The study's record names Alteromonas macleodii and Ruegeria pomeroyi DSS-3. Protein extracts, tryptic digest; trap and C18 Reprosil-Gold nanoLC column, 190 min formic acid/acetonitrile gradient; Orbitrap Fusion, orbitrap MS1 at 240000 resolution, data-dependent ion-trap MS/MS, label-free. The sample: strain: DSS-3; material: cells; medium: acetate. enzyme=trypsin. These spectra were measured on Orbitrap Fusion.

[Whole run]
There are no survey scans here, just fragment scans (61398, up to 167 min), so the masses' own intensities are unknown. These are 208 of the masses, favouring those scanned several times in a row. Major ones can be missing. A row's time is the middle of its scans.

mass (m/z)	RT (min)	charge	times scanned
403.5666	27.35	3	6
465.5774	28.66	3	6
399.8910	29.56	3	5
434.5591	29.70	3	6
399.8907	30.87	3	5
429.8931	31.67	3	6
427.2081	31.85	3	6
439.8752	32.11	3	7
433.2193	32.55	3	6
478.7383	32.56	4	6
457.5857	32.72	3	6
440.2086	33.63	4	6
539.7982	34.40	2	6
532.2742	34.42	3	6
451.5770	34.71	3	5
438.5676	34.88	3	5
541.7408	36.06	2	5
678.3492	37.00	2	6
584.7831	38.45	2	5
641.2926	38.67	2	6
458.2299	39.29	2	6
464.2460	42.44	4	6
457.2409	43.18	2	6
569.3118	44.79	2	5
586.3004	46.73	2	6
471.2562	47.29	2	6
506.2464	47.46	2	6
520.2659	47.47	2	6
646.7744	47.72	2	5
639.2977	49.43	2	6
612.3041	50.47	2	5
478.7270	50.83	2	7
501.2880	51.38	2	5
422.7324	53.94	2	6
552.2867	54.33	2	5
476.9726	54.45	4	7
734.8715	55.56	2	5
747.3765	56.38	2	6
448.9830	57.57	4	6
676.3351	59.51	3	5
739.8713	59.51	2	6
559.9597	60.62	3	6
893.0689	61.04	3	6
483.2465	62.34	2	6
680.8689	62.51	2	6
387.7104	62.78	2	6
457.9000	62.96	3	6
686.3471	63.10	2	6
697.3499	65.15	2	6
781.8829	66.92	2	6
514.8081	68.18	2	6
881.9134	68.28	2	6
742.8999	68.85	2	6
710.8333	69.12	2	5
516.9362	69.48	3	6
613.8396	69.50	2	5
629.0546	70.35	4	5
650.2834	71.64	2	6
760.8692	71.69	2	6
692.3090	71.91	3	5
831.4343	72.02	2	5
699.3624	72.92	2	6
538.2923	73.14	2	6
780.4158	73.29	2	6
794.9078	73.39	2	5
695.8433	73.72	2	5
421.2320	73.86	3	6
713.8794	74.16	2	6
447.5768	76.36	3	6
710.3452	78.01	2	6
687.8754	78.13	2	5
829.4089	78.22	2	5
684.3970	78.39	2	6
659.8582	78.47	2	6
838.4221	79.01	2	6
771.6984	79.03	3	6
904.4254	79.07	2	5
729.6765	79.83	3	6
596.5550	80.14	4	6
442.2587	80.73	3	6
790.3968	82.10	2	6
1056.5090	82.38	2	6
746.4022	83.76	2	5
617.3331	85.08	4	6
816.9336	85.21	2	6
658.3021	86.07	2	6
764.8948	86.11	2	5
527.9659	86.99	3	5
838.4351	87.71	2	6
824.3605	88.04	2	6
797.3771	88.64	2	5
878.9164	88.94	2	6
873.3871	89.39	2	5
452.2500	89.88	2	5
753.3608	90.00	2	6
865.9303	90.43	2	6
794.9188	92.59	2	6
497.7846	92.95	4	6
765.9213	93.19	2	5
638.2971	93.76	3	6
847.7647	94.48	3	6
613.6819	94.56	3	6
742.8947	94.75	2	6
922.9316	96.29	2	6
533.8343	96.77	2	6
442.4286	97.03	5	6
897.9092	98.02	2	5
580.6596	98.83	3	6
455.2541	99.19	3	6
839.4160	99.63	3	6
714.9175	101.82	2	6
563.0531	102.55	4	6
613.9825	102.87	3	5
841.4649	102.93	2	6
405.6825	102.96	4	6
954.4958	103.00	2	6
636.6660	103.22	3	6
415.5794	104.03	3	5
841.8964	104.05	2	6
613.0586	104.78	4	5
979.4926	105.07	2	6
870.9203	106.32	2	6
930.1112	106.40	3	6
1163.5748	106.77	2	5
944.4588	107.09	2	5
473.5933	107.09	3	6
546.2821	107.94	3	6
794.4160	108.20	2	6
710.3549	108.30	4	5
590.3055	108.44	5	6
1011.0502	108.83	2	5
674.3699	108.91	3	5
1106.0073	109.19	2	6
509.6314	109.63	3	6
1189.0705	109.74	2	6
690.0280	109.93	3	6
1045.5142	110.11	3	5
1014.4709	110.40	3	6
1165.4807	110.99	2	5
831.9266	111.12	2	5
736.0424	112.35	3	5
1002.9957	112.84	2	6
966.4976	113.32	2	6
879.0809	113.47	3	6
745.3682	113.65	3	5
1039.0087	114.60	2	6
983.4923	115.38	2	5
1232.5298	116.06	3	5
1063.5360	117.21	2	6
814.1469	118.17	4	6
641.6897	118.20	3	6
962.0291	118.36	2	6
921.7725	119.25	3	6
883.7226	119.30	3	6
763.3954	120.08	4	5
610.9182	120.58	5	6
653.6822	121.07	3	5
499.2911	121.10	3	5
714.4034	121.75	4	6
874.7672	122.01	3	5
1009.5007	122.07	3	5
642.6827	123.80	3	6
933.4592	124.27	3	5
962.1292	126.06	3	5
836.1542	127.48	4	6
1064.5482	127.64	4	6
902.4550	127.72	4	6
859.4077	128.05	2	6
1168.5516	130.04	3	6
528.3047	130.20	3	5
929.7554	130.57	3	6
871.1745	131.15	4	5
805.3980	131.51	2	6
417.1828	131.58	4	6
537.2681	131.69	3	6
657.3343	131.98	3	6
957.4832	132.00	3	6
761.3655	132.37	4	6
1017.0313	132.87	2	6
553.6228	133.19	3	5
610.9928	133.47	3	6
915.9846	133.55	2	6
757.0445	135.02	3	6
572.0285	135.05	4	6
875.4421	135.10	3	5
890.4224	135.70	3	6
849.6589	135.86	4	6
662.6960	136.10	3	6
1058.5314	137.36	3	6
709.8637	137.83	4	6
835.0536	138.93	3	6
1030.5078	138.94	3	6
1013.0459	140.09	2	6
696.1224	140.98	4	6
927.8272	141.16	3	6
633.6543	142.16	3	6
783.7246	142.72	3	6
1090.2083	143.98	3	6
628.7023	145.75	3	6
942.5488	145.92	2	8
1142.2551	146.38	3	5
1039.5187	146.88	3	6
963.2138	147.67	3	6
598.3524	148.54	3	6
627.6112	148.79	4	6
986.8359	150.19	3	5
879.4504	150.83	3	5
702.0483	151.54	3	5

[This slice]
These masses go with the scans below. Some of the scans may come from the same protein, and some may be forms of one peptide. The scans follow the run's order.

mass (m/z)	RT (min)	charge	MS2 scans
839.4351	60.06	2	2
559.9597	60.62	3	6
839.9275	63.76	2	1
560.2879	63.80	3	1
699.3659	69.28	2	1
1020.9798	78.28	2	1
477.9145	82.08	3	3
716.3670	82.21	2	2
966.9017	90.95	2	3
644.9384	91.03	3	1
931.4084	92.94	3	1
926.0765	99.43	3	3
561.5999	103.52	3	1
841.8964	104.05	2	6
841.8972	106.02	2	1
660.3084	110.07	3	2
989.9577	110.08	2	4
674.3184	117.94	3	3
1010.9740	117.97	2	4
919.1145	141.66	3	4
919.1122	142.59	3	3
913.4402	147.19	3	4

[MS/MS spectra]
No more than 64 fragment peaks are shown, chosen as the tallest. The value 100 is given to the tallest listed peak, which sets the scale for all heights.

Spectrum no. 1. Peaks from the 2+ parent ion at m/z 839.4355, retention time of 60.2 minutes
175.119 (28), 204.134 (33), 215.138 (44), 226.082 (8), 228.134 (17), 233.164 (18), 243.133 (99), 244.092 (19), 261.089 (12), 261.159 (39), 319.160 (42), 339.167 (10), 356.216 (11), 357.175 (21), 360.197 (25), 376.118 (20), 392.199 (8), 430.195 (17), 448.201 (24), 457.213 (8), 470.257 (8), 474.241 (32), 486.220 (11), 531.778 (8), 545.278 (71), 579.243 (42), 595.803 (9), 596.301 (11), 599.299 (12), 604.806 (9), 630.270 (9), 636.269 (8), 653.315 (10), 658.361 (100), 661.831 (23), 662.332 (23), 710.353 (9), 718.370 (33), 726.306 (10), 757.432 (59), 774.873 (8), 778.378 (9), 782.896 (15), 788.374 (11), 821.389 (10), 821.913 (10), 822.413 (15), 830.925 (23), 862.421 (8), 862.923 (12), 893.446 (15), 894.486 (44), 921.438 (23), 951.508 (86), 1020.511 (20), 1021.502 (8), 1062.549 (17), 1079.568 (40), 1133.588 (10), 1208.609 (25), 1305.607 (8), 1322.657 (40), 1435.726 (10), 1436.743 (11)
Fragment assignments:
- y1, 175.119
- a2, 215.138
- NE-H2O internal, 226.082
- IN internal, 228.134
- b2, 243.133
- NE internal, 244.092
- EIN-H2O internal, 339.167
- b3, 356.216
- EIN internal, 357.175
- y3, 360.197
- y4-NH3, 457.213
- b4, 470.257
- y4, 474.241
- EINE internal, 486.220
- y10-NH3++, 531.778
- y5, 545.278
- y11-H2O++, 595.803
- y11-NH3++, 596.301
- b5, 599.299
- y11++, 604.806
- y12-NH3++, 653.315
- y6, 658.361
- y12++, 661.831
- y12++ isotope, 662.332
- y13++, 718.370
- y7, 757.432
- y14++, 782.896
- p-NH3++, 830.925
- a8, 893.446
- y8, 894.486
- b8, 921.438
- y9, 951.508
- b9, 1020.511
- y10-NH3, 1062.549
- y10, 1079.568
- b10, 1133.588
- y11, 1208.609
- y12-NH3, 1305.607
- y12, 1322.657
- y13, 1435.726
Match: IEINEQGHVLANGQR 99%
Source protein: DUF2125 domain-containing protein (SPO3441, Q5LMX1)

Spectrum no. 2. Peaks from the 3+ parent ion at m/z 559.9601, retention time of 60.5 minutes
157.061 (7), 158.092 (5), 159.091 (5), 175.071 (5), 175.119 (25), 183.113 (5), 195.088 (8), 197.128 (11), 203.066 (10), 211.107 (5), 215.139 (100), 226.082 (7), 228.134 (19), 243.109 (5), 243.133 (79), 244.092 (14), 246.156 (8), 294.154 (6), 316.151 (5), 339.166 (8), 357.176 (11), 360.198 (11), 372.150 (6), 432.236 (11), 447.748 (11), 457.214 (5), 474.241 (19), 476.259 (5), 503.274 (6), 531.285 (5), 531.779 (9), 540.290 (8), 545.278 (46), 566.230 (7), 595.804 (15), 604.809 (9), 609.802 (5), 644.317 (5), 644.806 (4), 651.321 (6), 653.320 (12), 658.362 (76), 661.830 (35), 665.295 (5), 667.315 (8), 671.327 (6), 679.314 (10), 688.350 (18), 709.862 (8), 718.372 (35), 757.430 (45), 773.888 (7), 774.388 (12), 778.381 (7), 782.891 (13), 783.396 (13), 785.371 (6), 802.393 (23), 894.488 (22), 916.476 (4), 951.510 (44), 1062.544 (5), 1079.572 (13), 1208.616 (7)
The same neutral mass as scan 1, at another charge and at about the same time. The peaks in common include that scan's y8, y9, y10, y11, y11++, y12++, y13++ and y14++.
Fragment assignments:
- y1-NH3, 158.092
- y1, 175.119
- GH internal, 195.088
- a2, 215.139
- NE-H2O internal, 226.082
- IN internal, 228.134
- ANG internal, 243.109
- b2, 243.133
- NE internal, 244.092
- GHV internal, 294.154
- EIN-H2O internal, 339.166
- EIN internal, 357.176
- y3, 360.198
- NEQ internal, 372.150
- y8++, 447.748
- y4-NH3, 457.214
- y4, 474.241
- y9++, 476.259
- y10-NH3++, 531.779
- y10++, 540.290
- y5, 545.278
- y11-H2O++, 595.804
- y11++, 604.809
- b12-NH3++, 651.321
- y12-NH3++, 653.320
- y6, 658.362
- y12++, 661.830
- b13++, 688.350
- y13-NH3++, 709.862
- y13++, 718.372
- y7, 757.430
- y14-H2O++, 773.888
- y14++, 782.891
- y14++ isotope, 783.396
- y8, 894.488
- y9, 951.510
- y10-NH3, 1062.544
- y10, 1079.572
- y11, 1208.616
Match: IEINEQGHVLANGQR 99%
Source protein: DUF2125 domain-containing protein (SPO3441, Q5LMX1)

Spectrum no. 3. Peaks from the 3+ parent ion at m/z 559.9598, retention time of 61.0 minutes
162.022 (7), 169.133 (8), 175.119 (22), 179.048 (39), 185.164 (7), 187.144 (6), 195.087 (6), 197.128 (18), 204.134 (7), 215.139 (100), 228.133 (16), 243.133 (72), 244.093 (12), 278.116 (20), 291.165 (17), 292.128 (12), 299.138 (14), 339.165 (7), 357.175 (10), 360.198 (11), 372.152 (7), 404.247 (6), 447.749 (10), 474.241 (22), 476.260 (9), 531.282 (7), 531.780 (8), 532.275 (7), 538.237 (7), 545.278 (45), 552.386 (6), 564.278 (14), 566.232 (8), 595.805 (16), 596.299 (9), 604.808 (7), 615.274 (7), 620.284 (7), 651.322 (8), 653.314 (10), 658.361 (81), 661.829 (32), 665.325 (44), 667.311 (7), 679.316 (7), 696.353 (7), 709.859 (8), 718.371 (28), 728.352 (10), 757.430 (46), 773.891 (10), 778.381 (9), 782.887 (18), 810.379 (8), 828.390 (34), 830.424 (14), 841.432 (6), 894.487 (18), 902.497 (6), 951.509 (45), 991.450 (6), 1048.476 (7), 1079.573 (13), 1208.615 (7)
The same precursor as scan 2. Recurring here: that scan's y9, y9++, y10, y11, y11++, y12++, y13++ and y14++.
Fragment assignments:
- y1, 175.119
- GH internal, 195.087
- a2, 215.139
- IN internal, 228.133
- b2, 243.133
- NE internal, 244.093
- EIN-H2O internal, 339.165
- EIN internal, 357.175
- y3, 360.198
- NEQ internal, 372.152
- y8++, 447.749
- y4, 474.241
- y9++, 476.260
- y5, 545.278
- y11-H2O++, 595.805
- y11-NH3++, 596.299
- y11++, 604.808
- b12-NH3++, 651.322
- y12-NH3++, 653.314
- y6, 658.361
- y12++, 661.829
- y13-NH3++, 709.859
- y13++, 718.371
- y7, 757.430
- y14-H2O++, 773.891
- y14++, 782.887
- y8, 894.487
- y9, 951.509
- y10, 1079.573
- y11, 1208.615
Match: IEINEQGHVLANGQR 99%
Source protein: DUF2125 domain-containing protein (SPO3441, Q5LMX1)

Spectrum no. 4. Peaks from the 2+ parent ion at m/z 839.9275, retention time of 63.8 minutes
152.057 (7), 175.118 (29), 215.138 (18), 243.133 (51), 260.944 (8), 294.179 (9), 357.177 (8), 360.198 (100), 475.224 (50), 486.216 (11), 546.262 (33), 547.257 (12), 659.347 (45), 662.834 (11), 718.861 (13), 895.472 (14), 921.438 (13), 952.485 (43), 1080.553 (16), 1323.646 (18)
Against scan 2, the neutral mass is about 0.98 Da heavier. The peaks in common include scan 2's b2, y1 and y3. Moved by the same mass: scan 2's y4 to 475.224, y5 to 546.262, y6 to 659.347, y8 to 895.472, y9 to 952.485.
Fragment assignments:
- y1, 175.118
- a2, 215.138
- b2, 243.133
- EIN internal, 357.177
- y3, 360.198
- y4, 475.224
- EINE internal, 486.216
- y5, 546.262
- y6, 659.347
- y13++, 718.861
- y8, 895.472
- b8, 921.438
- y9, 952.485
- y10, 1080.553
- y12, 1323.646
Match: IEINEQGHVLAN[Deamidated]GQR 99%
Source protein: DUF2125 domain-containing protein (SPO3441, Q5LMX1)

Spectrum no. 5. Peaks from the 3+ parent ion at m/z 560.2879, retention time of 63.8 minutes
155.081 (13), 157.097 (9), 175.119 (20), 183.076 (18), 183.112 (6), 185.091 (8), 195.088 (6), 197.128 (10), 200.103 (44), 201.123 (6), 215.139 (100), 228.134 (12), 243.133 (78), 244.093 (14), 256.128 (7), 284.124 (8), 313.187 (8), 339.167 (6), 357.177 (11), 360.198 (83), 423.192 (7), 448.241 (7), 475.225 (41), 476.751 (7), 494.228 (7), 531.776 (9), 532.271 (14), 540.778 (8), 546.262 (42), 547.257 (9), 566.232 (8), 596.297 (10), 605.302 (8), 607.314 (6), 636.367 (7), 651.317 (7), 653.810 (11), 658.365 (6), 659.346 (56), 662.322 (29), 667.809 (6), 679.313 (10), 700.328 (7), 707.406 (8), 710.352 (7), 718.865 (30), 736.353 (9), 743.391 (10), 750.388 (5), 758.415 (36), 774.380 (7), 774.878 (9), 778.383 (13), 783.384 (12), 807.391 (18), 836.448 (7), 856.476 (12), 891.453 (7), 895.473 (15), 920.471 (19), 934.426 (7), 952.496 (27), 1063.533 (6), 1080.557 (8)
Same neutral mass as scan 4, at another charge and at about the same time. Recurring here: that scan's y3, y4, y5, y6, y8, y9, y10 and y13++.
Fragment assignments:
- y1, 175.119
- GH internal, 195.088
- a2, 215.139
- IN internal, 228.134
- b2, 243.133
- NE internal, 244.093
- EIN-H2O internal, 339.167
- EIN internal, 357.177
- y3, 360.198
- y8++, 448.241
- y4, 475.225
- y9++, 476.751
- y10-NH3++, 532.271
- y10++, 540.778
- y5, 546.262
- y11-H2O++, 596.297
- y11++, 605.302
- y12-NH3++, 653.810
- y6, 659.346
- y12++, 662.322
- y13-NH3++, 710.352
- y13++, 718.865
- y7, 758.415
- y14-H2O++, 774.380
- y14-NH3++, 774.878
- y14++, 783.384
- y8, 895.473
- y9, 952.496
- y10-NH3, 1063.533
- y10, 1080.557
Match: IEINEQGHVLAN[Deamidated]GQR 99%
Source protein: DUF2125 domain-containing protein (SPO3441, Q5LMX1)

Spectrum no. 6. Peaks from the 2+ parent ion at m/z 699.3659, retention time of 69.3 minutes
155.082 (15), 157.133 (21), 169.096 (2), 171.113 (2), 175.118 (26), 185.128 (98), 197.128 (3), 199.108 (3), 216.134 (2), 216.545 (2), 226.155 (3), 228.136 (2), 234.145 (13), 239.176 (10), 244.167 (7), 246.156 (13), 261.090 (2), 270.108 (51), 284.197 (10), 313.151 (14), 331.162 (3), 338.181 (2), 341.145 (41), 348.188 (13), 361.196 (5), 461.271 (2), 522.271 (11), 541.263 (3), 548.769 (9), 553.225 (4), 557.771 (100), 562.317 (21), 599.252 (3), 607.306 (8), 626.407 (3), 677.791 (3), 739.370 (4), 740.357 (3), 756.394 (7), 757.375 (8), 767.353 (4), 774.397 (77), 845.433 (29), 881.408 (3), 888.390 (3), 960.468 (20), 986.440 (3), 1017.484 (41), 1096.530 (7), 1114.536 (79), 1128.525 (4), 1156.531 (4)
Fragment assignments:
- PG internal, 155.082
- a2, 157.133
- AP internal, 169.096
- AV internal, 171.113
- b2, 185.128
- VP internal, 197.128
- y2-H2O, 216.134
- LN internal, 228.136
- y2, 234.145
- PGD internal, 270.108
- b3, 284.197
- y3-NH3, 331.162
- PGDA internal, 341.145
- y3, 348.188
- y4, 461.271
- PDTLN internal, 541.263
- y11-H2O++, 548.769
- PGDAPD internal, 553.225
- y11++, 557.771
- y5, 562.317
- y12++, 607.306
- y7-H2O, 756.394
- y7-NH3, 757.375
- y7, 774.397
- y8, 845.433
- y9, 960.468
- y10, 1017.484
- y11-H2O, 1096.530
- y11, 1114.536
Match: LAVPGDAPDTLNSK 99%
Source protein: DUF2125 domain-containing protein (SPO3441, Q5LMX1)

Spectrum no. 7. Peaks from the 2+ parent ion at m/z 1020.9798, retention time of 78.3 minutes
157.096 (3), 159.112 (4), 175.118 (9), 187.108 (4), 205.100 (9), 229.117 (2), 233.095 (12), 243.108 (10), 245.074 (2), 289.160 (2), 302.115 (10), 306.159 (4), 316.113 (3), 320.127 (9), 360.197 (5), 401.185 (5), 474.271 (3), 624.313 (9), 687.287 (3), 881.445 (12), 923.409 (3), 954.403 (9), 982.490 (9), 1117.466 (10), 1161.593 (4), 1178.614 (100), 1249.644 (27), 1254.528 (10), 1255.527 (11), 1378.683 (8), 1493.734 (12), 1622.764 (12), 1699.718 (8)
Fragment assignments:
- SV-CO internal, 159.112
- y1, 175.118
- SV internal, 187.108
- a2, 205.100
- VE internal, 229.117
- b2, 233.095
- ED internal, 245.074
- y2, 289.160
- b3-H2O, 302.115
- DEA internal, 316.113
- b3, 320.127
- y3, 360.197
- b4-H2O, 401.185
- y5, 624.313
- y8, 881.445
- y9, 982.490
- y11-NH3, 1161.593
- y11, 1178.614
- y12, 1249.644
- y13, 1378.683
- y14, 1493.734
- y15, 1622.764
Match: TMSVEDEAPVTGTVTYANR 99%
Source protein: DUF2125 domain-containing protein (SPO3441, Q5LMX1)

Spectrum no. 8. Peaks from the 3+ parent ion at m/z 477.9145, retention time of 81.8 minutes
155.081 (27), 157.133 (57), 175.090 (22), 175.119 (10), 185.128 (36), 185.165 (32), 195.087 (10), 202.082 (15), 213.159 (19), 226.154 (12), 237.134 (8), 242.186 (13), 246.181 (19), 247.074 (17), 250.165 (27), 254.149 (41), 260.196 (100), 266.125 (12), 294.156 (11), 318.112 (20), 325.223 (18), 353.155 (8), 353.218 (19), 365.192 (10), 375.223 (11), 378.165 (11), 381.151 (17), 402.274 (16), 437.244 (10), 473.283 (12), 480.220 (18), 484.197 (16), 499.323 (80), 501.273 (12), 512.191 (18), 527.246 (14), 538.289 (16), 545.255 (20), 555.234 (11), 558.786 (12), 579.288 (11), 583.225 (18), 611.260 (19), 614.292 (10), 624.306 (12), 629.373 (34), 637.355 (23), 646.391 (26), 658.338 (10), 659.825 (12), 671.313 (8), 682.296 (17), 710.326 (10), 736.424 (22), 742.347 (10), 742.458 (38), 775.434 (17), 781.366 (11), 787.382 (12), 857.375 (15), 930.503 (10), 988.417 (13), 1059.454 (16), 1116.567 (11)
Fragment assignments:
- a2, 157.133
- b2, 185.128
- y2-H2O, 242.186
- y2, 260.196
- AGH internal, 266.125
- GHV internal, 294.156
- AMD internal, 318.112
- AGHV internal, 365.192
- y3, 375.223
- VYD internal, 378.165
- DAGH internal, 381.151
- y7++, 437.244
- y9++, 501.273
- y4, 538.289
- y10++, 558.786
- y11++, 624.306
- y5, 637.355
- y12++, 659.825
- y6, 736.424
- y8, 930.503
- y10, 1116.567
Match: IAMDAGHVVYDLK 99%
Source protein: DUF2125 domain-containing protein (SPO3441, Q5LMX1)
Apparently also in the isolation window: AKEDTLEFPGVVK (3+), giving y2 246.181, y4 402.274, y5 499.323, b5 545.255, y6 646.391, b6 658.338, y7 775.434, b7 787.382

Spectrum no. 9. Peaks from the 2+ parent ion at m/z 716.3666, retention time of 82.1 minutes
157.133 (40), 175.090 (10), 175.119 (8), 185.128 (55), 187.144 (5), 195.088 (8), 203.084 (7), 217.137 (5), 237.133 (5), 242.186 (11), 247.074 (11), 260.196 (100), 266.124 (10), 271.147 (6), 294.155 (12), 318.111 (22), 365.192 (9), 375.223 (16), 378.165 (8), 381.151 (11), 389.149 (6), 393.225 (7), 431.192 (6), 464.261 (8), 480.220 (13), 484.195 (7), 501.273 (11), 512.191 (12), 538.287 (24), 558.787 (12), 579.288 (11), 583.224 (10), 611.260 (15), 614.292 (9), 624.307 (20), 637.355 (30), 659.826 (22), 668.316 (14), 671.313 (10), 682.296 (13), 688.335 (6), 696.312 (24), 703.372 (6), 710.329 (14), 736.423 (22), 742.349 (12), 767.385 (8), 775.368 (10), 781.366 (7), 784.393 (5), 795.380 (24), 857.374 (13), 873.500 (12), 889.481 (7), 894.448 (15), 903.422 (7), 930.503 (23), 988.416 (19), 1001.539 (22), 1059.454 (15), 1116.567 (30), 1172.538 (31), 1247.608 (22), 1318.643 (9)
The same neutral mass as scan 8, at another charge and at about the same time. Shared peaks include that scan's y5, y6, y8, y9++, y10, y10++, y11++ and y12++.
Fragment assignments:
- a2, 157.133
- AM-CO internal, 175.090
- b2, 185.128
- GH internal, 195.088
- AM internal, 203.084
- HV internal, 237.133
- y2-H2O, 242.186
- MD internal, 247.074
- y2, 260.196
- AGH internal, 266.124
- GHV internal, 294.155
- AMD internal, 318.111
- AGHV internal, 365.192
- y3, 375.223
- VYD internal, 378.165
- DAGH internal, 381.151
- AMDA internal, 389.149
- GHVV internal, 393.225
- b4, 431.192
- y9++, 501.273
- y4, 538.287
- y10++, 558.787
- y11++, 624.307
- y5, 637.355
- y12++, 659.826
- a7, 668.316
- b7, 696.312
- y6, 736.423
- a8, 767.385
- b8, 795.380
- b9, 894.448
- y8, 930.503
- y9, 1001.539
- y10, 1116.567
- b11, 1172.538
- y11, 1247.608
- y12, 1318.643
Match: IAMDAGHVVYDLK 99%
Source protein: DUF2125 domain-containing protein (SPO3441, Q5LMX1)

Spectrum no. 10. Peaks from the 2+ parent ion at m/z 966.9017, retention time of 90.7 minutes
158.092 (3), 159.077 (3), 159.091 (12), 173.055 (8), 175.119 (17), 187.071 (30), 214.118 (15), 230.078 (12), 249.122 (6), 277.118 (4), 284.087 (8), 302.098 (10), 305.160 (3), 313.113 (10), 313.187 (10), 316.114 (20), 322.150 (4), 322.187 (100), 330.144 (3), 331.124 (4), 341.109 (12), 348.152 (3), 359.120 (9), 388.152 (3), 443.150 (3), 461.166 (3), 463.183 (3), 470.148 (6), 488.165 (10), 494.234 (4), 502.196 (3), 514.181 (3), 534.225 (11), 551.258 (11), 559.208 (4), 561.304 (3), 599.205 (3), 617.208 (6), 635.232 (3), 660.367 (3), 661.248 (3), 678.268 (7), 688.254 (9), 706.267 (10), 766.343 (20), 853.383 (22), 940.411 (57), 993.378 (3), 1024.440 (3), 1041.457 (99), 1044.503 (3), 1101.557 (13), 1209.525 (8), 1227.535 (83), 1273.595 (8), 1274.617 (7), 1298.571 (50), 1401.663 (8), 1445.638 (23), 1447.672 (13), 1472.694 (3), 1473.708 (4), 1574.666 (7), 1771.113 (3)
Fragment assignments:
- y1-NH3, 158.092
- GE-CO internal, 159.077
- imm W, 159.091
- b2, 173.055
- y1, 175.119
- GE internal, 187.071
- b3, 230.078
- EF-CO internal, 249.122
- EF internal, 277.118
- DGE-H2O internal, 284.087
- DGE internal, 302.098
- y2-NH3, 305.160
- GEE internal, 316.114
- y2, 322.187
- EFA-H2O internal, 330.144
- a4, 331.124
- b4-H2O, 341.109
- EFA internal, 348.152
- b4, 359.120
- GEEF internal, 463.183
- b5-H2O, 470.148
- b5, 488.165
- y4, 494.234
- y5-NH3, 534.225
- y5, 551.258
- b6, 635.232
- a7, 678.268
- b7-H2O, 688.254
- b7, 706.267
- y7, 766.343
- y8, 853.383
- y9, 940.411
- b9, 993.378
- y10-NH3, 1024.440
- y10, 1041.457
- y11-H2O, 1209.525
- y11, 1227.535
- y12, 1298.571
- y13, 1445.638
- y14, 1574.666
Match: GDGEEFAWTSSSQGGDFR 99%
Source protein: DUF2125 domain-containing protein (SPO3441, Q5LMX1)

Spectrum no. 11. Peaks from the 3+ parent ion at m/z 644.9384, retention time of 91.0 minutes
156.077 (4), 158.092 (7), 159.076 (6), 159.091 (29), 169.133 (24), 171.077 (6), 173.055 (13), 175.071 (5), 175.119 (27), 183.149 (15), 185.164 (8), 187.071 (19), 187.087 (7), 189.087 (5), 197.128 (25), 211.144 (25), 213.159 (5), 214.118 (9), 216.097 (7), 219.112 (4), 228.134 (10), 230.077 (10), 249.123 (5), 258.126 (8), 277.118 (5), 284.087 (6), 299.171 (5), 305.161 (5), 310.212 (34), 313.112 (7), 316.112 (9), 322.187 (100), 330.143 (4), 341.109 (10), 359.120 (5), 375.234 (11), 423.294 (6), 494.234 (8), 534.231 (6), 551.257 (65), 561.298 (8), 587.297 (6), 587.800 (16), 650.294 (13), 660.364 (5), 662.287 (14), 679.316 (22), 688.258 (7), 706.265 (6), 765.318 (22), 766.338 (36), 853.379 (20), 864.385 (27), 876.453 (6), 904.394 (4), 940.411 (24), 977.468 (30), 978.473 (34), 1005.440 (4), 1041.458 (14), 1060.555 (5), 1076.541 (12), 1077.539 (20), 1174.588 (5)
Same neutral mass as scan 10, in a different charge state and at about the same time. The peaks in common include scan 10's b7, y1, y2, y4, y5, y8, y9 and y10.
Fragment assignments:
- y1-NH3, 158.092
- GE-CO internal, 159.076
- imm W, 159.091
- TS-H2O internal, 171.077
- b2, 173.055
- SS internal, 175.071
- y1, 175.119
- GE internal, 187.071
- TS internal, 189.087
- SQ internal, 216.097
- y3++, 219.112
- b3, 230.077
- EF-CO internal, 249.123
- EF internal, 277.118
- y2-NH3, 305.161
- GEE internal, 316.112
- y2, 322.187
- b4-H2O, 341.109
- b4, 359.120
- y4, 494.234
- y5-NH3, 534.231
- y5, 551.257
- y6-NH3, 662.287
- y6, 679.316
- b7-H2O, 688.258
- b7, 706.265
- y8, 853.379
- y9, 940.411
- y10, 1041.458
Match: GDGEEFAWTSSSQGGDFR 99%
Source protein: DUF2125 domain-containing protein (SPO3441, Q5LMX1)
Apparently also in the isolation window: LPVLVDC[Carbamidomethyl]DSLR (2+), giving b2 211.144, b3 310.212, y3 375.234, b4 423.294, y5 650.294, y6 765.318, y7 864.385, y8 977.468, y9 1076.541

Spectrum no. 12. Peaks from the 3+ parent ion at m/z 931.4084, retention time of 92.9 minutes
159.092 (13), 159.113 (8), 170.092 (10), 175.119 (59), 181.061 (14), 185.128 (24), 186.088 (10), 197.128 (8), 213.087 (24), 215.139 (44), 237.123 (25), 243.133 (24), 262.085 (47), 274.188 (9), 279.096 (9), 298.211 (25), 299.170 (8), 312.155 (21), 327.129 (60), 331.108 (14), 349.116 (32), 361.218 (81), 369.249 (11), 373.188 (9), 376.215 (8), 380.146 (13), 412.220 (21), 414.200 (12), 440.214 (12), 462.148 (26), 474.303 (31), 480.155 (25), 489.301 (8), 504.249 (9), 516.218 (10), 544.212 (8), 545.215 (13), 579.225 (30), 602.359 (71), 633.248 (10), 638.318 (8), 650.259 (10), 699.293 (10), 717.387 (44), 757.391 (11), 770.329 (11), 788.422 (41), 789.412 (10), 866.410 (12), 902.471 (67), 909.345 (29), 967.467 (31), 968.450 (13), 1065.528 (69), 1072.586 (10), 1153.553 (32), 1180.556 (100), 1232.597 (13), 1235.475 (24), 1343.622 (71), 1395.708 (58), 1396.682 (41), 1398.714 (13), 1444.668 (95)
Fragment assignments:
- y1, 175.119
- NA internal, 186.088
- IT-H2O internal, 197.128
- DP internal, 213.087
- IT internal, 215.139
- b2, 262.085
- y2, 274.188
- YD internal, 279.096
- PDN internal, 327.129
- b3-H2O, 331.108
- b3, 349.116
- y3, 361.218
- TYD internal, 380.146
- PDNI internal, 440.214
- b4-H2O, 462.148
- y4, 474.303
- b4, 480.155
- b5, 579.225
- y5, 602.359
- b6, 650.259
- y6, 717.387
- y7, 788.422
- y8, 902.471
- b9, 909.345
- y9, 1065.528
- y10, 1180.556
- b12, 1235.475
- y11, 1343.622
- y12, 1444.668
Match: NM[Oxidation]SMVASGDPDNITYDYNADQISVR 99%
Source protein: DUF2125 domain-containing protein (SPO3441, Q5LMX1)

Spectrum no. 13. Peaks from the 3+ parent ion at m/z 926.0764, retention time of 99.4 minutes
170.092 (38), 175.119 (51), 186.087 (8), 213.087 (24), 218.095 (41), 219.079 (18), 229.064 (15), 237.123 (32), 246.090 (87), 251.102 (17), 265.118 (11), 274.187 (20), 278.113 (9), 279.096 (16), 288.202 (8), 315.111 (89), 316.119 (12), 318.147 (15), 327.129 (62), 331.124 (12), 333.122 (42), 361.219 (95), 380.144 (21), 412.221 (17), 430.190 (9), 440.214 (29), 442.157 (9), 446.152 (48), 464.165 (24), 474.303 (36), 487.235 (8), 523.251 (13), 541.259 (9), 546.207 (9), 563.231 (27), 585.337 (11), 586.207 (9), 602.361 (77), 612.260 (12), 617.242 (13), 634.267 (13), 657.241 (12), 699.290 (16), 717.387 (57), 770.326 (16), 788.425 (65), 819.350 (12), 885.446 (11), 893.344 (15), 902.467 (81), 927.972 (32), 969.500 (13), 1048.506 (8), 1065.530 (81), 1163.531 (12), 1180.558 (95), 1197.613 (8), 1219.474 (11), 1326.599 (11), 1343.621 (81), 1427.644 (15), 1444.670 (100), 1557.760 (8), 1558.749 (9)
Against scan 12, this peptide measures about 16.00 Da lighter. Recurring here: that scan's y5, y6, y7, y8, y9, y10, y11 and y12. Shifted by that mass: scan 12's b2 to 246.090, b3 to 333.122, b4 to 464.165, b5 to 563.231, b6 to 634.267.
Fragment assignments:
- y1, 175.119
- NA internal, 186.087
- DP internal, 213.087
- a2, 218.095
- MS internal, 219.079
- b2-NH3, 229.064
- TY-CO internal, 237.123
- b2, 246.090
- YD-CO internal, 251.102
- TY internal, 265.118
- y2, 274.187
- YN internal, 278.113
- YD internal, 279.096
- b3-H2O, 315.111
- SMV internal, 318.147
- PDN internal, 327.129
- ASGD internal, 331.124
- b3, 333.122
- y3, 361.219
- TYD internal, 380.144
- PDNI internal, 440.214
- YDY internal, 442.157
- b4-H2O, 446.152
- b4, 464.165
- y4, 474.303
- PDNIT internal, 541.259
- b5-NH3, 546.207
- b5, 563.231
- y5-NH3, 585.337
- y5, 602.361
- b6-NH3, 617.242
- b6, 634.267
- y6, 717.387
- y7, 788.425
- y8-NH3, 885.446
- b9, 893.344
- y8, 902.467
- y9-NH3, 1048.506
- y9, 1065.530
- y10-NH3, 1163.531
- y10, 1180.558
- b12, 1219.474
- y11-NH3, 1326.599
- y11, 1343.621
- y12-NH3, 1427.644
- y12, 1444.670
- y13, 1557.760
Match: NMSMVASGDPDNITYDYNADQISVR 99%
Source protein: DUF2125 domain-containing protein (SPO3441, Q5LMX1)

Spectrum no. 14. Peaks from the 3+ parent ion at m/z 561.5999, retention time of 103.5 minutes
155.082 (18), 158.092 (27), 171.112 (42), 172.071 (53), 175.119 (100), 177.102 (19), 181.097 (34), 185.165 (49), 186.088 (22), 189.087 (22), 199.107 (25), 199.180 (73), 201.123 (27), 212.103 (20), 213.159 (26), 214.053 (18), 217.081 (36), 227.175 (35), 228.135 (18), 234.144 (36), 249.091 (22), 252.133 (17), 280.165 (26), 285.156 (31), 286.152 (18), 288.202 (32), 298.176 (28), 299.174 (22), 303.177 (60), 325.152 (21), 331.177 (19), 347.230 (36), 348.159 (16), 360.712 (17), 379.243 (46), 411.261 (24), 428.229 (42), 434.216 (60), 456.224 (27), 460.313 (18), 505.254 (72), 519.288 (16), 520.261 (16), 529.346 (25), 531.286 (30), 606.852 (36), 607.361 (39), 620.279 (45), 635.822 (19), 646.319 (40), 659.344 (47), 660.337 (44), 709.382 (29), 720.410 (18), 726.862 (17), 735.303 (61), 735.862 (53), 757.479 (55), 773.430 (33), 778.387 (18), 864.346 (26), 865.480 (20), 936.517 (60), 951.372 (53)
Fragment assignments:
- y1-NH3, 158.092
- y1, 175.119
- a2, 199.180
- b2, 227.175
- y3-NH3, 286.152
- y3, 303.177
- y4, 434.216
- y5, 505.254
- y6, 620.279
- y7, 735.303
- y8, 864.346
- y9, 951.372
Match: LIAMGFVSEDDAMGAR 99%
Source protein: DUF2125 domain-containing protein (SPO3441, Q5LMX1)
Apparently also in the isolation window: GNLGQPPGGFPTVILSK (3+), giving b2 172.071, y2 234.144, b3 285.156, y3 347.230, y4 460.313, y7 757.479

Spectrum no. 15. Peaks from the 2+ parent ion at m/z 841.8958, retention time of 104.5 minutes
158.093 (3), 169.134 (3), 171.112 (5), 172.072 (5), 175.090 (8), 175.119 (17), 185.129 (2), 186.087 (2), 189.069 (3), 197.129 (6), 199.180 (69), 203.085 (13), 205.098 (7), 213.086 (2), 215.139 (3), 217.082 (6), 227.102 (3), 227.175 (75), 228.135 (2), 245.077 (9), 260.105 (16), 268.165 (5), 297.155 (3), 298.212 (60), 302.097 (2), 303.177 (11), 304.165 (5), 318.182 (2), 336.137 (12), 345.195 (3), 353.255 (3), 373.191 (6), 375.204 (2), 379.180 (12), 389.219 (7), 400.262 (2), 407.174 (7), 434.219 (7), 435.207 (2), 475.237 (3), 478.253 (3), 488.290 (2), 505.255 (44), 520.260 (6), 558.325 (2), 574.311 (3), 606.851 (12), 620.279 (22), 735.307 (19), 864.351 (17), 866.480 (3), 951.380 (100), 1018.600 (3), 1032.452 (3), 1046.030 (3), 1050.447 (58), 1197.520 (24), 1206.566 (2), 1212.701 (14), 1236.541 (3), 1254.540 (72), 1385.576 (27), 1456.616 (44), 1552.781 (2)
Same neutral mass as scan 14, in a different charge state. Recurring here: that scan's y1, y3, y4, y5, y6, y7, y8 and y9.
Fragment assignments:
- y1-NH3, 158.093
- AM-CO internal, 175.090
- y1, 175.119
- IA internal, 185.129
- MG internal, 189.069
- a2, 199.180
- AM internal, 203.085
- GF internal, 205.098
- SE internal, 217.082
- b2, 227.175
- ED internal, 245.077
- AMG internal, 260.105
- b3, 298.212
- DDA internal, 302.097
- y3, 303.177
- GFV internal, 304.165
- MGF internal, 336.137
- IAMG internal, 373.191
- AMGF internal, 407.174
- y4, 434.219
- MGFV internal, 435.207
- y5, 505.255
- y6, 620.279
- y7, 735.307
- y8, 864.351
- y9, 951.380
- y10, 1050.447
- y11, 1197.520
- y12, 1254.540
- y13, 1385.576
- y14, 1456.616
Match: LIAMGFVSEDDAMGAR 99%
Source protein: DUF2125 domain-containing protein (SPO3441, Q5LMX1)

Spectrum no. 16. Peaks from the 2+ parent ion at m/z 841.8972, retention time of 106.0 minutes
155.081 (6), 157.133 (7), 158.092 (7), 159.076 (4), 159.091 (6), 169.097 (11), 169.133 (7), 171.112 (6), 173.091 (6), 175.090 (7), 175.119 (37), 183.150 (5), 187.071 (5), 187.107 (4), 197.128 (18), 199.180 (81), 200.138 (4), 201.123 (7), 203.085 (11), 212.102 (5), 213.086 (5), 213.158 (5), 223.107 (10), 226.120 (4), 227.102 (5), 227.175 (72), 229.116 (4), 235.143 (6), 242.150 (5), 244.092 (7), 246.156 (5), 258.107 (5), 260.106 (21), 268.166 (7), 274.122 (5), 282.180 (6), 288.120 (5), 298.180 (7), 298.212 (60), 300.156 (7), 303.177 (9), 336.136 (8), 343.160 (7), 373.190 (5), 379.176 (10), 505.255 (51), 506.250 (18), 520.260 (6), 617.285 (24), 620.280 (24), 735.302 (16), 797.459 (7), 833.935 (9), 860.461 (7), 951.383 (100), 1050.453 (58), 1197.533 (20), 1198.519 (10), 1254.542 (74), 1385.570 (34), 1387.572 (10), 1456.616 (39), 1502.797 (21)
Same neutral mass as scan 14, in a different charge state, but 2 min later. The peaks in common include scan 14's b2, y1, y3, y5, y6, y7 and y9.
Fragment assignments:
- y1-NH3, 158.092
- DA-CO internal, 159.076
- VS-H2O internal, 169.097
- AM-CO internal, 175.090
- y1, 175.119
- DA internal, 187.071
- VS internal, 187.107
- a2, 199.180
- AM internal, 203.085
- b2, 227.175
- y2, 246.156
- AMG internal, 260.106
- b3, 298.212
- y3, 303.177
- MGF internal, 336.136
- IAMG internal, 373.190
- y5, 505.255
- y6, 620.280
- y7, 735.302
- y9, 951.383
- y10, 1050.453
- y12, 1254.542
- y13, 1385.570
- y14, 1456.616
Match: LIAMGFVSEDDAMGAR 99%
Source protein: DUF2125 domain-containing protein (SPO3441, Q5LMX1)

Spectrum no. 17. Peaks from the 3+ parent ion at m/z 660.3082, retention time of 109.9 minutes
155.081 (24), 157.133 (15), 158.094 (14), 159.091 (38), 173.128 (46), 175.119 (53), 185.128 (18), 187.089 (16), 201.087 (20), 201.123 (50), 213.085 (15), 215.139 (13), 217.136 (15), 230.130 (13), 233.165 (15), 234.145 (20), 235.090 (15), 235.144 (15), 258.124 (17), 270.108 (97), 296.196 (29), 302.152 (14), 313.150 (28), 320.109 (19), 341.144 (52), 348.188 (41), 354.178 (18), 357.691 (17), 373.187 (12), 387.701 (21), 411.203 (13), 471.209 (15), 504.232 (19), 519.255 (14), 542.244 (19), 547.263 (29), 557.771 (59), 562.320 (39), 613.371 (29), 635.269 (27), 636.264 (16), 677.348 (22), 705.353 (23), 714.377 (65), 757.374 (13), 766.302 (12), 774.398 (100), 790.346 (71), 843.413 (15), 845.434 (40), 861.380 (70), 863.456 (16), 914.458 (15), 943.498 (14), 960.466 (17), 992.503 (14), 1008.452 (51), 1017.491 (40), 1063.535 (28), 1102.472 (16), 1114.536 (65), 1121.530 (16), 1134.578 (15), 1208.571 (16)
Compared with scan 6, the neutral mass is about 581.19 Da heavier. Shared peaks include scan 6's y3, y5, y7, y8, y9, y10, y11 and y11++. Moved by the same mass: that scan's b2 to 766.302 (b7 here).
Fragment assignments:
- y2, 234.145
- a2, 235.090
- PGD internal, 270.108
- GML internal, 302.152
- MMG internal, 320.109
- PGDA internal, 341.144
- y3, 348.188
- y7++, 387.701
- y11++, 557.771
- y5, 562.320
- y6, 677.348
- y7-NH3, 757.374
- b7, 766.302
- y7, 774.398
- y8, 845.434
- y9, 960.466
- y10, 1017.491
- y11, 1114.536
Match: MMMGMLAVPGDAPDTLNSK 99%
Source protein: DUF2125 domain-containing protein (SPO3441, Q5LMX1)

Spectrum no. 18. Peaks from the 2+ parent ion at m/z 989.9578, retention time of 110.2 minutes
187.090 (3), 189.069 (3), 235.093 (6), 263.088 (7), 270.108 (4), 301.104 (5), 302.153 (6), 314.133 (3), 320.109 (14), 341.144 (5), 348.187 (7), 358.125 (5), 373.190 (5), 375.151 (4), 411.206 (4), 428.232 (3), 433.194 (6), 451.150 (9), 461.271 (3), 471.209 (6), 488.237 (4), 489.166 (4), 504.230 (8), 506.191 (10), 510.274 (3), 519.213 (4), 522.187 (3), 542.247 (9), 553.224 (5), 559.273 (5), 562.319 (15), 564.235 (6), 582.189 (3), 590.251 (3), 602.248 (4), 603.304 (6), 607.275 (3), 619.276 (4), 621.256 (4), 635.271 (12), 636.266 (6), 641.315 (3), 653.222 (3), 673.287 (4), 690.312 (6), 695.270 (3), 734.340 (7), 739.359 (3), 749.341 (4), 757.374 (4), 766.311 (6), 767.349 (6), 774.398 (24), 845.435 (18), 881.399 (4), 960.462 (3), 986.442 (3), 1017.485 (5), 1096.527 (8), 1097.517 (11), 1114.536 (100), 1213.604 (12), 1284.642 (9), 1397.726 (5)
Same neutral mass as scan 17, at another charge and at about the same time. The peaks in common include scan 17's b7, y3, y5, y7, y8, y9, y10 and y11.
Fragment assignments:
- MG internal, 189.069
- a2, 235.093
- b2, 263.088
- PGD internal, 270.108
- GML internal, 302.153
- PDT internal, 314.133
- MMG internal, 320.109
- PGDA internal, 341.144
- y3, 348.187
- GMLA internal, 373.190
- MGML internal, 433.194
- b4, 451.150
- y4, 461.271
- PGDAPD internal, 553.224
- y5, 562.319
- b5, 582.189
- b6, 695.270
- y7-NH3, 757.374
- b7, 766.311
- y7, 774.398
- y8, 845.435
- y9, 960.462
- y10, 1017.485
- y11-H2O, 1096.527
- y11-NH3, 1097.517
- y11, 1114.536
- y12, 1213.604
- y13, 1284.642
- y14, 1397.726
Match: MMMGMLAVPGDAPDTLNSK 98%
Source protein: DUF2125 domain-containing protein (SPO3441, Q5LMX1)

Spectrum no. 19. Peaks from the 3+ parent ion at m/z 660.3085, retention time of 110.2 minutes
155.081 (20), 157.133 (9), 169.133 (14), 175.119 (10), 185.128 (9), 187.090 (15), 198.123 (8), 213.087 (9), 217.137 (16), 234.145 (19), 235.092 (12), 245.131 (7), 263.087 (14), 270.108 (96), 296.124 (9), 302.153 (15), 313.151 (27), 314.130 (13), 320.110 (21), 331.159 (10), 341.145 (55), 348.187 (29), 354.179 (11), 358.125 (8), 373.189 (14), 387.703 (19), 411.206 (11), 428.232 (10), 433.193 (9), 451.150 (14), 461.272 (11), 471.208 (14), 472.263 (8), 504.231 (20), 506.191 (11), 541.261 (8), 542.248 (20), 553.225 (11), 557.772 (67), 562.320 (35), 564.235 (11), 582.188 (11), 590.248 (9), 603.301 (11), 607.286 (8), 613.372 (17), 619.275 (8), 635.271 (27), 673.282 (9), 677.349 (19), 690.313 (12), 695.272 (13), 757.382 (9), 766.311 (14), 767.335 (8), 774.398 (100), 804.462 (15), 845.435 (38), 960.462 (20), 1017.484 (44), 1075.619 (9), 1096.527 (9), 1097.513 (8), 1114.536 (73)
Same precursor as scan 17 and at about the same time. Recurring here: scan 17's y6, y7, y7++, y8, y9, y10, y11 and y11++.
Fragment assignments:
- PG internal, 155.081
- LA-CO internal, 157.133
- LA internal, 185.128
- PD internal, 213.087
- ML-CO internal, 217.137
- y2, 234.145
- a2, 235.092
- ML internal, 245.131
- b2, 263.087
- PGD internal, 270.108
- GML internal, 302.153
- MMG internal, 320.110
- y3-NH3, 331.159
- PGDA internal, 341.145
- y3, 348.187
- GMLA internal, 373.189
- y7++, 387.703
- MGML internal, 433.193
- b4, 451.150
- y4, 461.272
- PDTLN internal, 541.261
- PGDAPD internal, 553.225
- y11++, 557.772
- y5, 562.320
- b5, 582.188
- y6, 677.349
- b6, 695.272
- b7, 766.311
- y7, 774.398
- y8, 845.435
- y9, 960.462
- y10, 1017.484
- y11-H2O, 1096.527
- y11-NH3, 1097.513
- y11, 1114.536
Match: MMMGMLAVPGDAPDTLNSK 99%
Source protein: DUF2125 domain-containing protein (SPO3441, Q5LMX1)

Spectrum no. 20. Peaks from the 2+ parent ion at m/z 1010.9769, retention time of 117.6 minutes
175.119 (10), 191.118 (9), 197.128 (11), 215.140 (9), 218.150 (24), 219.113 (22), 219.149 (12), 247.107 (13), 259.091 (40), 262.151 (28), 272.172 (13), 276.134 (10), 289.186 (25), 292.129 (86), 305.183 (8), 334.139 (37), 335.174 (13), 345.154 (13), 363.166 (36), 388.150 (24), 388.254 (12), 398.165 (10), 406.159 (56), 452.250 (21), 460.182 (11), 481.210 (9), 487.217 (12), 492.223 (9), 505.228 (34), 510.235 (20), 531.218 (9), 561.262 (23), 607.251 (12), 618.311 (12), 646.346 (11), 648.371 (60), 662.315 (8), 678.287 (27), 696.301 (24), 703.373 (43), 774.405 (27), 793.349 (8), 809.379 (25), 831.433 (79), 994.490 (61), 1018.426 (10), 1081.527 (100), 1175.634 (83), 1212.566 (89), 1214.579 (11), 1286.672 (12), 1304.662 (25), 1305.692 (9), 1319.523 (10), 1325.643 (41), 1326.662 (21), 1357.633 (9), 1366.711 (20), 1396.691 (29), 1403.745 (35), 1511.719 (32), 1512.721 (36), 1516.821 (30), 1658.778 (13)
Fragment assignments:
- FA-CO internal, 191.118
- y2, 218.150
- FA internal, 219.113
- GFA internal, 276.134
- y3, 289.186
- b3, 292.129
- AFD internal, 334.139
- a4, 335.174
- b4-H2O, 345.154
- b4, 363.166
- y4, 388.254
- FAFD internal, 481.210
- b5-H2O, 492.223
- b5, 510.235
- b6-H2O, 607.251
- y7, 646.346
- b7-H2O, 678.287
- b7, 696.301
- y8, 703.373
- y9, 774.405
- b8, 809.379
- y10, 831.433
- y11, 994.490
- y12, 1081.527
- y13, 1212.566
- y14, 1325.643
- y15, 1396.691
- y16, 1511.719
- y16 isotope, 1512.721
- y17, 1658.778
Match: SGFAFDALMSYGAGSGNVAAK 99%
Source protein: DUF2125 domain-containing protein (SPO3441, Q5LMX1)
Apparently also in the isolation window: EEFVIVEPISTEPVFTGK (2+), giving b2 259.091, y3 305.183, b3 406.159, y4 452.250, b4 505.228, b5 618.311, y6 648.371, y11 1175.634, y13 1403.745, y14 1516.821

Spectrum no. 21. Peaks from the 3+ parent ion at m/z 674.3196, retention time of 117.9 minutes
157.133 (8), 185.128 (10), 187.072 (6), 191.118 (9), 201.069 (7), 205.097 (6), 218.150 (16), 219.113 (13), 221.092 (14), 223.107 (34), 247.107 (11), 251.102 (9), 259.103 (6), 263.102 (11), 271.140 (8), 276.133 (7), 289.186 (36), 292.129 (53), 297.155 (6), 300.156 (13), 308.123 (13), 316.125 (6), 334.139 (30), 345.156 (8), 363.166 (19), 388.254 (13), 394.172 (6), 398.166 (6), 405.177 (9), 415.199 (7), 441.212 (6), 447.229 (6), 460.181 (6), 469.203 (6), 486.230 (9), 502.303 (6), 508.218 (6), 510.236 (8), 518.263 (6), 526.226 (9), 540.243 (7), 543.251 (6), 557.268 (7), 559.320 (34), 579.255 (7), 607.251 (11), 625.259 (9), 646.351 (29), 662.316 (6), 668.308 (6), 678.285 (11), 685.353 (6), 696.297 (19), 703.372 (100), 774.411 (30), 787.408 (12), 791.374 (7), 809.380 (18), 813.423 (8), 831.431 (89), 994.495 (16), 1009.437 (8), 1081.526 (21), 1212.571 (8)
Same neutral mass as scan 20, at another charge and at about the same time. The peaks in common include scan 20's y4, y7, y8, y9, y10, y11, y12 and y13.
Fragment assignments:
- AL-CO internal, 157.133
- AL internal, 185.128
- DA internal, 187.072
- FA-CO internal, 191.118
- GF internal, 205.097
- y2, 218.150
- FA internal, 219.113
- YG internal, 221.092
- SY-CO internal, 223.107
- SY internal, 251.102
- SGN internal, 259.103
- FD internal, 263.102
- GNV internal, 271.140
- GFA internal, 276.133
- y3, 289.186
- b3, 292.129
- DAL internal, 300.156
- SYG internal, 308.123
- GSGN internal, 316.125
- AFD internal, 334.139
- b4-H2O, 345.156
- b4, 363.166
- y4, 388.254
- AFDA internal, 405.177
- y5, 502.303
- b5, 510.236
- y6, 559.320
- b6-H2O, 607.251
- b6, 625.259
- y7, 646.351
- a7, 668.308
- b7-H2O, 678.285
- b7, 696.297
- y8, 703.372
- y9, 774.411
- b8-H2O, 791.374
- b8, 809.380
- y10-H2O, 813.423
- y10, 831.431
- y11, 994.495
- b10-H2O, 1009.437
- y12, 1081.526
- y13, 1212.571
Match: SGFAFDALMSYGAGSGNVAAK 99%
Source protein: DUF2125 domain-containing protein (SPO3441, Q5LMX1)

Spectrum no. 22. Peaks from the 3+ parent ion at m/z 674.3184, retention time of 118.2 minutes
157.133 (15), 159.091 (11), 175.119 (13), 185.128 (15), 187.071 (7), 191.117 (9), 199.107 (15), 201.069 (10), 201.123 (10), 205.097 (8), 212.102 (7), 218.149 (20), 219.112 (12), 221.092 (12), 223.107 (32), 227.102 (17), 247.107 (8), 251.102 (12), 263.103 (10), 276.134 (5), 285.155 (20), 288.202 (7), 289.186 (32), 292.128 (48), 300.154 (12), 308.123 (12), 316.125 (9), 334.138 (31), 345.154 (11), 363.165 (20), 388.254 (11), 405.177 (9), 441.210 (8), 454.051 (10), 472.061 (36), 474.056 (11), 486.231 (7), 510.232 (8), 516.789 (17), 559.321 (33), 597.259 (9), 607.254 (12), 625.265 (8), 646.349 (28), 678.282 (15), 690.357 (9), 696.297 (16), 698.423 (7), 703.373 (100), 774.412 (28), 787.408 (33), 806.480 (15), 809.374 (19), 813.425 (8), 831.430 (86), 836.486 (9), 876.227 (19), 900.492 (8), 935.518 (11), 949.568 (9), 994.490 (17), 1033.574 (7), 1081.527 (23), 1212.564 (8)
The same precursor as scan 21 and at about the same time. The peaks in common include that scan's y6, y7, y8, y9, y10, y11, y12 and y13.
Fragment assignments:
- AL-CO internal, 157.133
- AL internal, 185.128
- DA internal, 187.071
- FA-CO internal, 191.117
- y2-NH3, 201.123
- GF internal, 205.097
- y2, 218.149
- FA internal, 219.112
- YG internal, 221.092
- SY-CO internal, 223.107
- SY internal, 251.102
- FD internal, 263.103
- GFA internal, 276.134
- NVA internal, 285.155
- y3, 289.186
- b3, 292.128
- DAL internal, 300.154
- SYG internal, 308.123
- GSGN internal, 316.125
- AFD internal, 334.138
- b4-H2O, 345.154
- b4, 363.165
- y4, 388.254
- AFDA internal, 405.177
- b5, 510.232
- y6, 559.321
- b6-H2O, 607.254
- b6, 625.265
- y7, 646.349
- b7-H2O, 678.282
- b7, 696.297
- y8, 703.373
- y9, 774.412
- b8, 809.374
- y10-H2O, 813.425
- y10, 831.430
- y11, 994.490
- y12, 1081.527
- y13, 1212.564
Match: SGFAFDALMSYGAGSGNVAAK 99%
Source protein: DUF2125 domain-containing protein (SPO3441, Q5LMX1)

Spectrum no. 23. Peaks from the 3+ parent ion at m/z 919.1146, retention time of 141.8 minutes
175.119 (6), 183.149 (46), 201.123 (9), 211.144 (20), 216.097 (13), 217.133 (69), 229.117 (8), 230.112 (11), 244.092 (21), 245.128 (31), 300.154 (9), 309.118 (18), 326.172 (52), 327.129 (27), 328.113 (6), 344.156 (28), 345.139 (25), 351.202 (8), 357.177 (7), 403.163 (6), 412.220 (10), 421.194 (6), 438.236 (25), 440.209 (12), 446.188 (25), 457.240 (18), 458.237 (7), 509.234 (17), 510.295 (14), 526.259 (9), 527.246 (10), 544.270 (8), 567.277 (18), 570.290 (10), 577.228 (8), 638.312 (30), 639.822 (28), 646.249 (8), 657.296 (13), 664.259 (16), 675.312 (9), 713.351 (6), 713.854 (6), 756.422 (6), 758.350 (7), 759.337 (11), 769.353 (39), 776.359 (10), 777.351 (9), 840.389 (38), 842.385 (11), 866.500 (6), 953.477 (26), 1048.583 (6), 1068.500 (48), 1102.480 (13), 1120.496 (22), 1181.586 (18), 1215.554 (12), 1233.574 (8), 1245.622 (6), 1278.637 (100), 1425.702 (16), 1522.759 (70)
Fragment assignments:
- LP-CO internal, 183.149
- IS internal, 201.123
- LP internal, 211.144
- b2, 216.097
- PF-CO internal, 217.133
- DL internal, 229.117
- TQ internal, 230.112
- QD internal, 244.092
- PF internal, 245.128
- DLA internal, 300.154
- DLP internal, 326.172
- b3-NH3, 327.129
- b3, 344.156
- TQD internal, 345.139
- y3, 351.202
- QDL internal, 357.177
- AMAE internal, 403.163
- y4, 438.236
- b4-NH3, 440.209
- TTQD internal, 446.188
- b4, 457.240
- b5-H2O, 526.259
- b5-NH3, 527.246
- b5, 544.270
- y5, 567.277
- PFPID internal, 570.290
- y6, 638.312
- y12++, 639.822
- b6-H2O, 657.296
- b6, 675.312
- y13++, 713.351
- y13++ isotope, 713.854
- b7-H2O, 758.350
- b7-NH3, 759.337
- y7, 769.353
- b7, 776.359
- y8, 840.389
- y9, 953.477
- y10, 1068.500
- b10-H2O, 1102.480
- b10, 1120.496
- y11, 1181.586
- b11-H2O, 1215.554
- b11, 1233.574
- y12, 1278.637
- y13, 1425.702
- y14, 1522.759
Match: QSQISMTTQDLPFPIDLAMAESGFK 99%
Source protein: DUF2125 domain-containing protein (SPO3441, Q5LMX1)

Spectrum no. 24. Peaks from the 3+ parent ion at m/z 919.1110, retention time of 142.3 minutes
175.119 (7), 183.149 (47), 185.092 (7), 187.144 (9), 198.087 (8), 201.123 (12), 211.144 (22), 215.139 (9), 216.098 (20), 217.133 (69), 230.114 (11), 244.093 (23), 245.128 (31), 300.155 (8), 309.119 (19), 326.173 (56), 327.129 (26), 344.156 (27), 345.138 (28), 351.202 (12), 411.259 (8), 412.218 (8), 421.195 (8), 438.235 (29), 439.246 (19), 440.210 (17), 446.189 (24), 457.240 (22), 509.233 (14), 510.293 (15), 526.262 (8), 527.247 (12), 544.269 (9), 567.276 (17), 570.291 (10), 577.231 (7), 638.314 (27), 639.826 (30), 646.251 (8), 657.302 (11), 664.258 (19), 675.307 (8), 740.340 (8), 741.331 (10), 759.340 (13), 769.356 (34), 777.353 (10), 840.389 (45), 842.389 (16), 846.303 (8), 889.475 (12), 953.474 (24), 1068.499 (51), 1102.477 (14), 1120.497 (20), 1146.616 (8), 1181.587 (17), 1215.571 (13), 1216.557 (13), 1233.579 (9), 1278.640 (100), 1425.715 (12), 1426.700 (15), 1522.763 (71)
The same precursor as scan 23. Recurring here: scan 23's y8, y9, y10, y11, y12, y12++, y13 and y14.
Fragment assignments:
- LP-CO internal, 183.149
- b2-H2O, 198.087
- IS internal, 201.123
- LP internal, 211.144
- b2, 216.098
- PF-CO internal, 217.133
- TQ internal, 230.114
- QD internal, 244.093
- PF internal, 245.128
- DLA internal, 300.155
- DLP internal, 326.173
- b3-NH3, 327.129
- b3, 344.156
- TQD internal, 345.138
- y3, 351.202
- y4, 438.235
- b4-NH3, 440.210
- TTQD internal, 446.189
- b4, 457.240
- PIDLA internal, 510.293
- b5-H2O, 526.262
- b5-NH3, 527.247
- b5, 544.269
- y5, 567.276
- PFPID internal, 570.291
- y6, 638.314
- y12++, 639.826
- b6-H2O, 657.302
- b6, 675.307
- b7-NH3, 759.340
- y7, 769.356
- y8, 840.389
- y9, 953.474
- y10, 1068.499
- b10-H2O, 1102.477
- b10, 1120.497
- y11, 1181.587
- b11-H2O, 1215.571
- b11-NH3, 1216.557
- b11, 1233.579
- y12, 1278.640
- y13, 1425.715
- y14, 1522.763
Match: QSQISMTTQDLPFPIDLAMAESGFK 99%
Source protein: DUF2125 domain-containing protein (SPO3441, Q5LMX1)

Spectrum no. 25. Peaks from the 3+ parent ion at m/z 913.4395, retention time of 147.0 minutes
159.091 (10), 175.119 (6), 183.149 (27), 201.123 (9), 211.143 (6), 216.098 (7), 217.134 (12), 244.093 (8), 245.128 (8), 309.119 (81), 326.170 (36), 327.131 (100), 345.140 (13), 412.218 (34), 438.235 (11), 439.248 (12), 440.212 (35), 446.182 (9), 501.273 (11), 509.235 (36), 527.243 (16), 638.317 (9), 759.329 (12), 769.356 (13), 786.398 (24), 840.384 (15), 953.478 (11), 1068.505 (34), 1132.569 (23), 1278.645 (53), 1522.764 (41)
Relative to scan 24, this peptide measures about 17.01 Da lighter. Recurring here: scan 24's y4, y6, y7, y8, y9, y10, y12 and y14. Shifted by that mass: scan 24's b5 to 527.243.
Fragment assignments:
- LP-CO internal, 183.149
- IS internal, 201.123
- LP internal, 211.143
- SQ internal, 216.098
- PF-CO internal, 217.134
- QD internal, 244.093
- PF internal, 245.128
- b3-H2O, 309.119
- DLP internal, 326.170
- b3, 327.131
- TQD internal, 345.140
- a4, 412.218
- y4, 438.235
- b4, 440.212
- b5-H2O, 509.235
- b5, 527.243
- y6, 638.317
- b7, 759.329
- y7, 769.356
- y8, 840.384
- y9, 953.478
- y10, 1068.505
- y12, 1278.645
- y14, 1522.764
Match: [Gln->pyro-Glu]-QSQISMTTQDLPFPIDLAMAESGFK 99%
Source protein: DUF2125 domain-containing protein (SPO3441, Q5LMX1)

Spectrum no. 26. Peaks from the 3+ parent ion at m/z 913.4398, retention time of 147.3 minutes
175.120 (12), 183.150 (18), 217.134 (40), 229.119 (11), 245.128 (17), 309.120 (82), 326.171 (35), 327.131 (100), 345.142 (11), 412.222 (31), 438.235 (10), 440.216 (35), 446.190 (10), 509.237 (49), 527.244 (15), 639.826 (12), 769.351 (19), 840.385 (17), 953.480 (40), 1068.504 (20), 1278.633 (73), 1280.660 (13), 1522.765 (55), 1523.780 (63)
The same precursor as scan 25 and at about the same time. Recurring here: scan 25's b5, y4, y7, y8, y9, y10, y12 and y14.
Fragment assignments:
- PF-CO internal, 217.134
- DL internal, 229.119
- PF internal, 245.128
- b3-H2O, 309.120
- DLP internal, 326.171
- b3, 327.131
- TQD internal, 345.142
- a4, 412.222
- y4, 438.235
- b4, 440.216
- TTQD internal, 446.190
- b5-H2O, 509.237
- b5, 527.244
- y12++, 639.826
- y7, 769.351
- y8, 840.385
- y9, 953.480
- y10, 1068.504
- y12, 1278.633
- y14, 1522.765
- y14 isotope, 1523.780
Match: [Gln->pyro-Glu]-QSQISMTTQDLPFPIDLAMAESGFK 90%
Source protein: DUF2125 domain-containing protein (SPO3441, Q5LMX1)

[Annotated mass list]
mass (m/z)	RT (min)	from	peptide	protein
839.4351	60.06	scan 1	IEINEQGHVLANGQR	DUF2125 domain-containing protein (Q5LMX1)
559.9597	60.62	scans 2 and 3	IEINEQGHVLANGQR	DUF2125 domain-containing protein (Q5LMX1)
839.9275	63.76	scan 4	IEINEQGHVLAN[Deamidated]GQR	DUF2125 domain-containing protein (Q5LMX1)
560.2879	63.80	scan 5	IEINEQGHVLAN[Deamidated]GQR	DUF2125 domain-containing protein (Q5LMX1)
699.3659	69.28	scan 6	LAVPGDAPDTLNSK	DUF2125 domain-containing protein (Q5LMX1)
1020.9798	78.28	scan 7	TMSVEDEAPVTGTVTYANR	DUF2125 domain-containing protein (Q5LMX1)
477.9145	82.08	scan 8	IAMDAGHVVYDLK	DUF2125 domain-containing protein (Q5LMX1)
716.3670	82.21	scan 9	IAMDAGHVVYDLK	DUF2125 domain-containing protein (Q5LMX1)
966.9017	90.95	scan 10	GDGEEFAWTSSSQGGDFR	DUF2125 domain-containing protein (Q5LMX1)
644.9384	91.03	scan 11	GDGEEFAWTSSSQGGDFR	DUF2125 domain-containing protein (Q5LMX1)
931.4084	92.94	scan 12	NM[Oxidation]SMVASGDPDNITYDYNADQISVR	DUF2125 domain-containing protein (Q5LMX1)
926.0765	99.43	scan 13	NMSMVASGDPDNITYDYNADQISVR	DUF2125 domain-containing protein (Q5LMX1)
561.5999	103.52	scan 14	LIAMGFVSEDDAMGAR	DUF2125 domain-containing protein (Q5LMX1)
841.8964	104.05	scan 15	LIAMGFVSEDDAMGAR	DUF2125 domain-containing protein (Q5LMX1)
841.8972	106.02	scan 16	LIAMGFVSEDDAMGAR	DUF2125 domain-containing protein (Q5LMX1)
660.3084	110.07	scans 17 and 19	MMMGMLAVPGDAPDTLNSK	DUF2125 domain-containing protein (Q5LMX1)
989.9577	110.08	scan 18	MMMGMLAVPGDAPDTLNSK	DUF2125 domain-containing protein (Q5LMX1)
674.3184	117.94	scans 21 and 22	SGFAFDALMSYGAGSGNVAAK	DUF2125 domain-containing protein (Q5LMX1)
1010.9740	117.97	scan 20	SGFAFDALMSYGAGSGNVAAK	DUF2125 domain-containing protein (Q5LMX1)
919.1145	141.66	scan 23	QSQISMTTQDLPFPIDLAMAESGFK	DUF2125 domain-containing protein (Q5LMX1)
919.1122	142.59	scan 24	QSQISMTTQDLPFPIDLAMAESGFK	DUF2125 domain-containing protein (Q5LMX1)
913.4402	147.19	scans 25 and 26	[Gln->pyro-Glu]-QSQISMTTQDLPFPIDLAMAESGFK	DUF2125 domain-containing protein (Q5LMX1)

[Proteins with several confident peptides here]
- Scans 1, 2, 3, 4, 5, 6, 7, 8, 9, 10, 11, 12, 13, 14, 15, 16, 17, 18, 19, 20, 21, 22, 23, 24, 25 and 26: 10 peptides of DUF2125 domain-containing protein (SPO3441, Q5LMX1). These scans cover residues 105-148, 243-294, 297-321 and 457-506 of its 508 residues.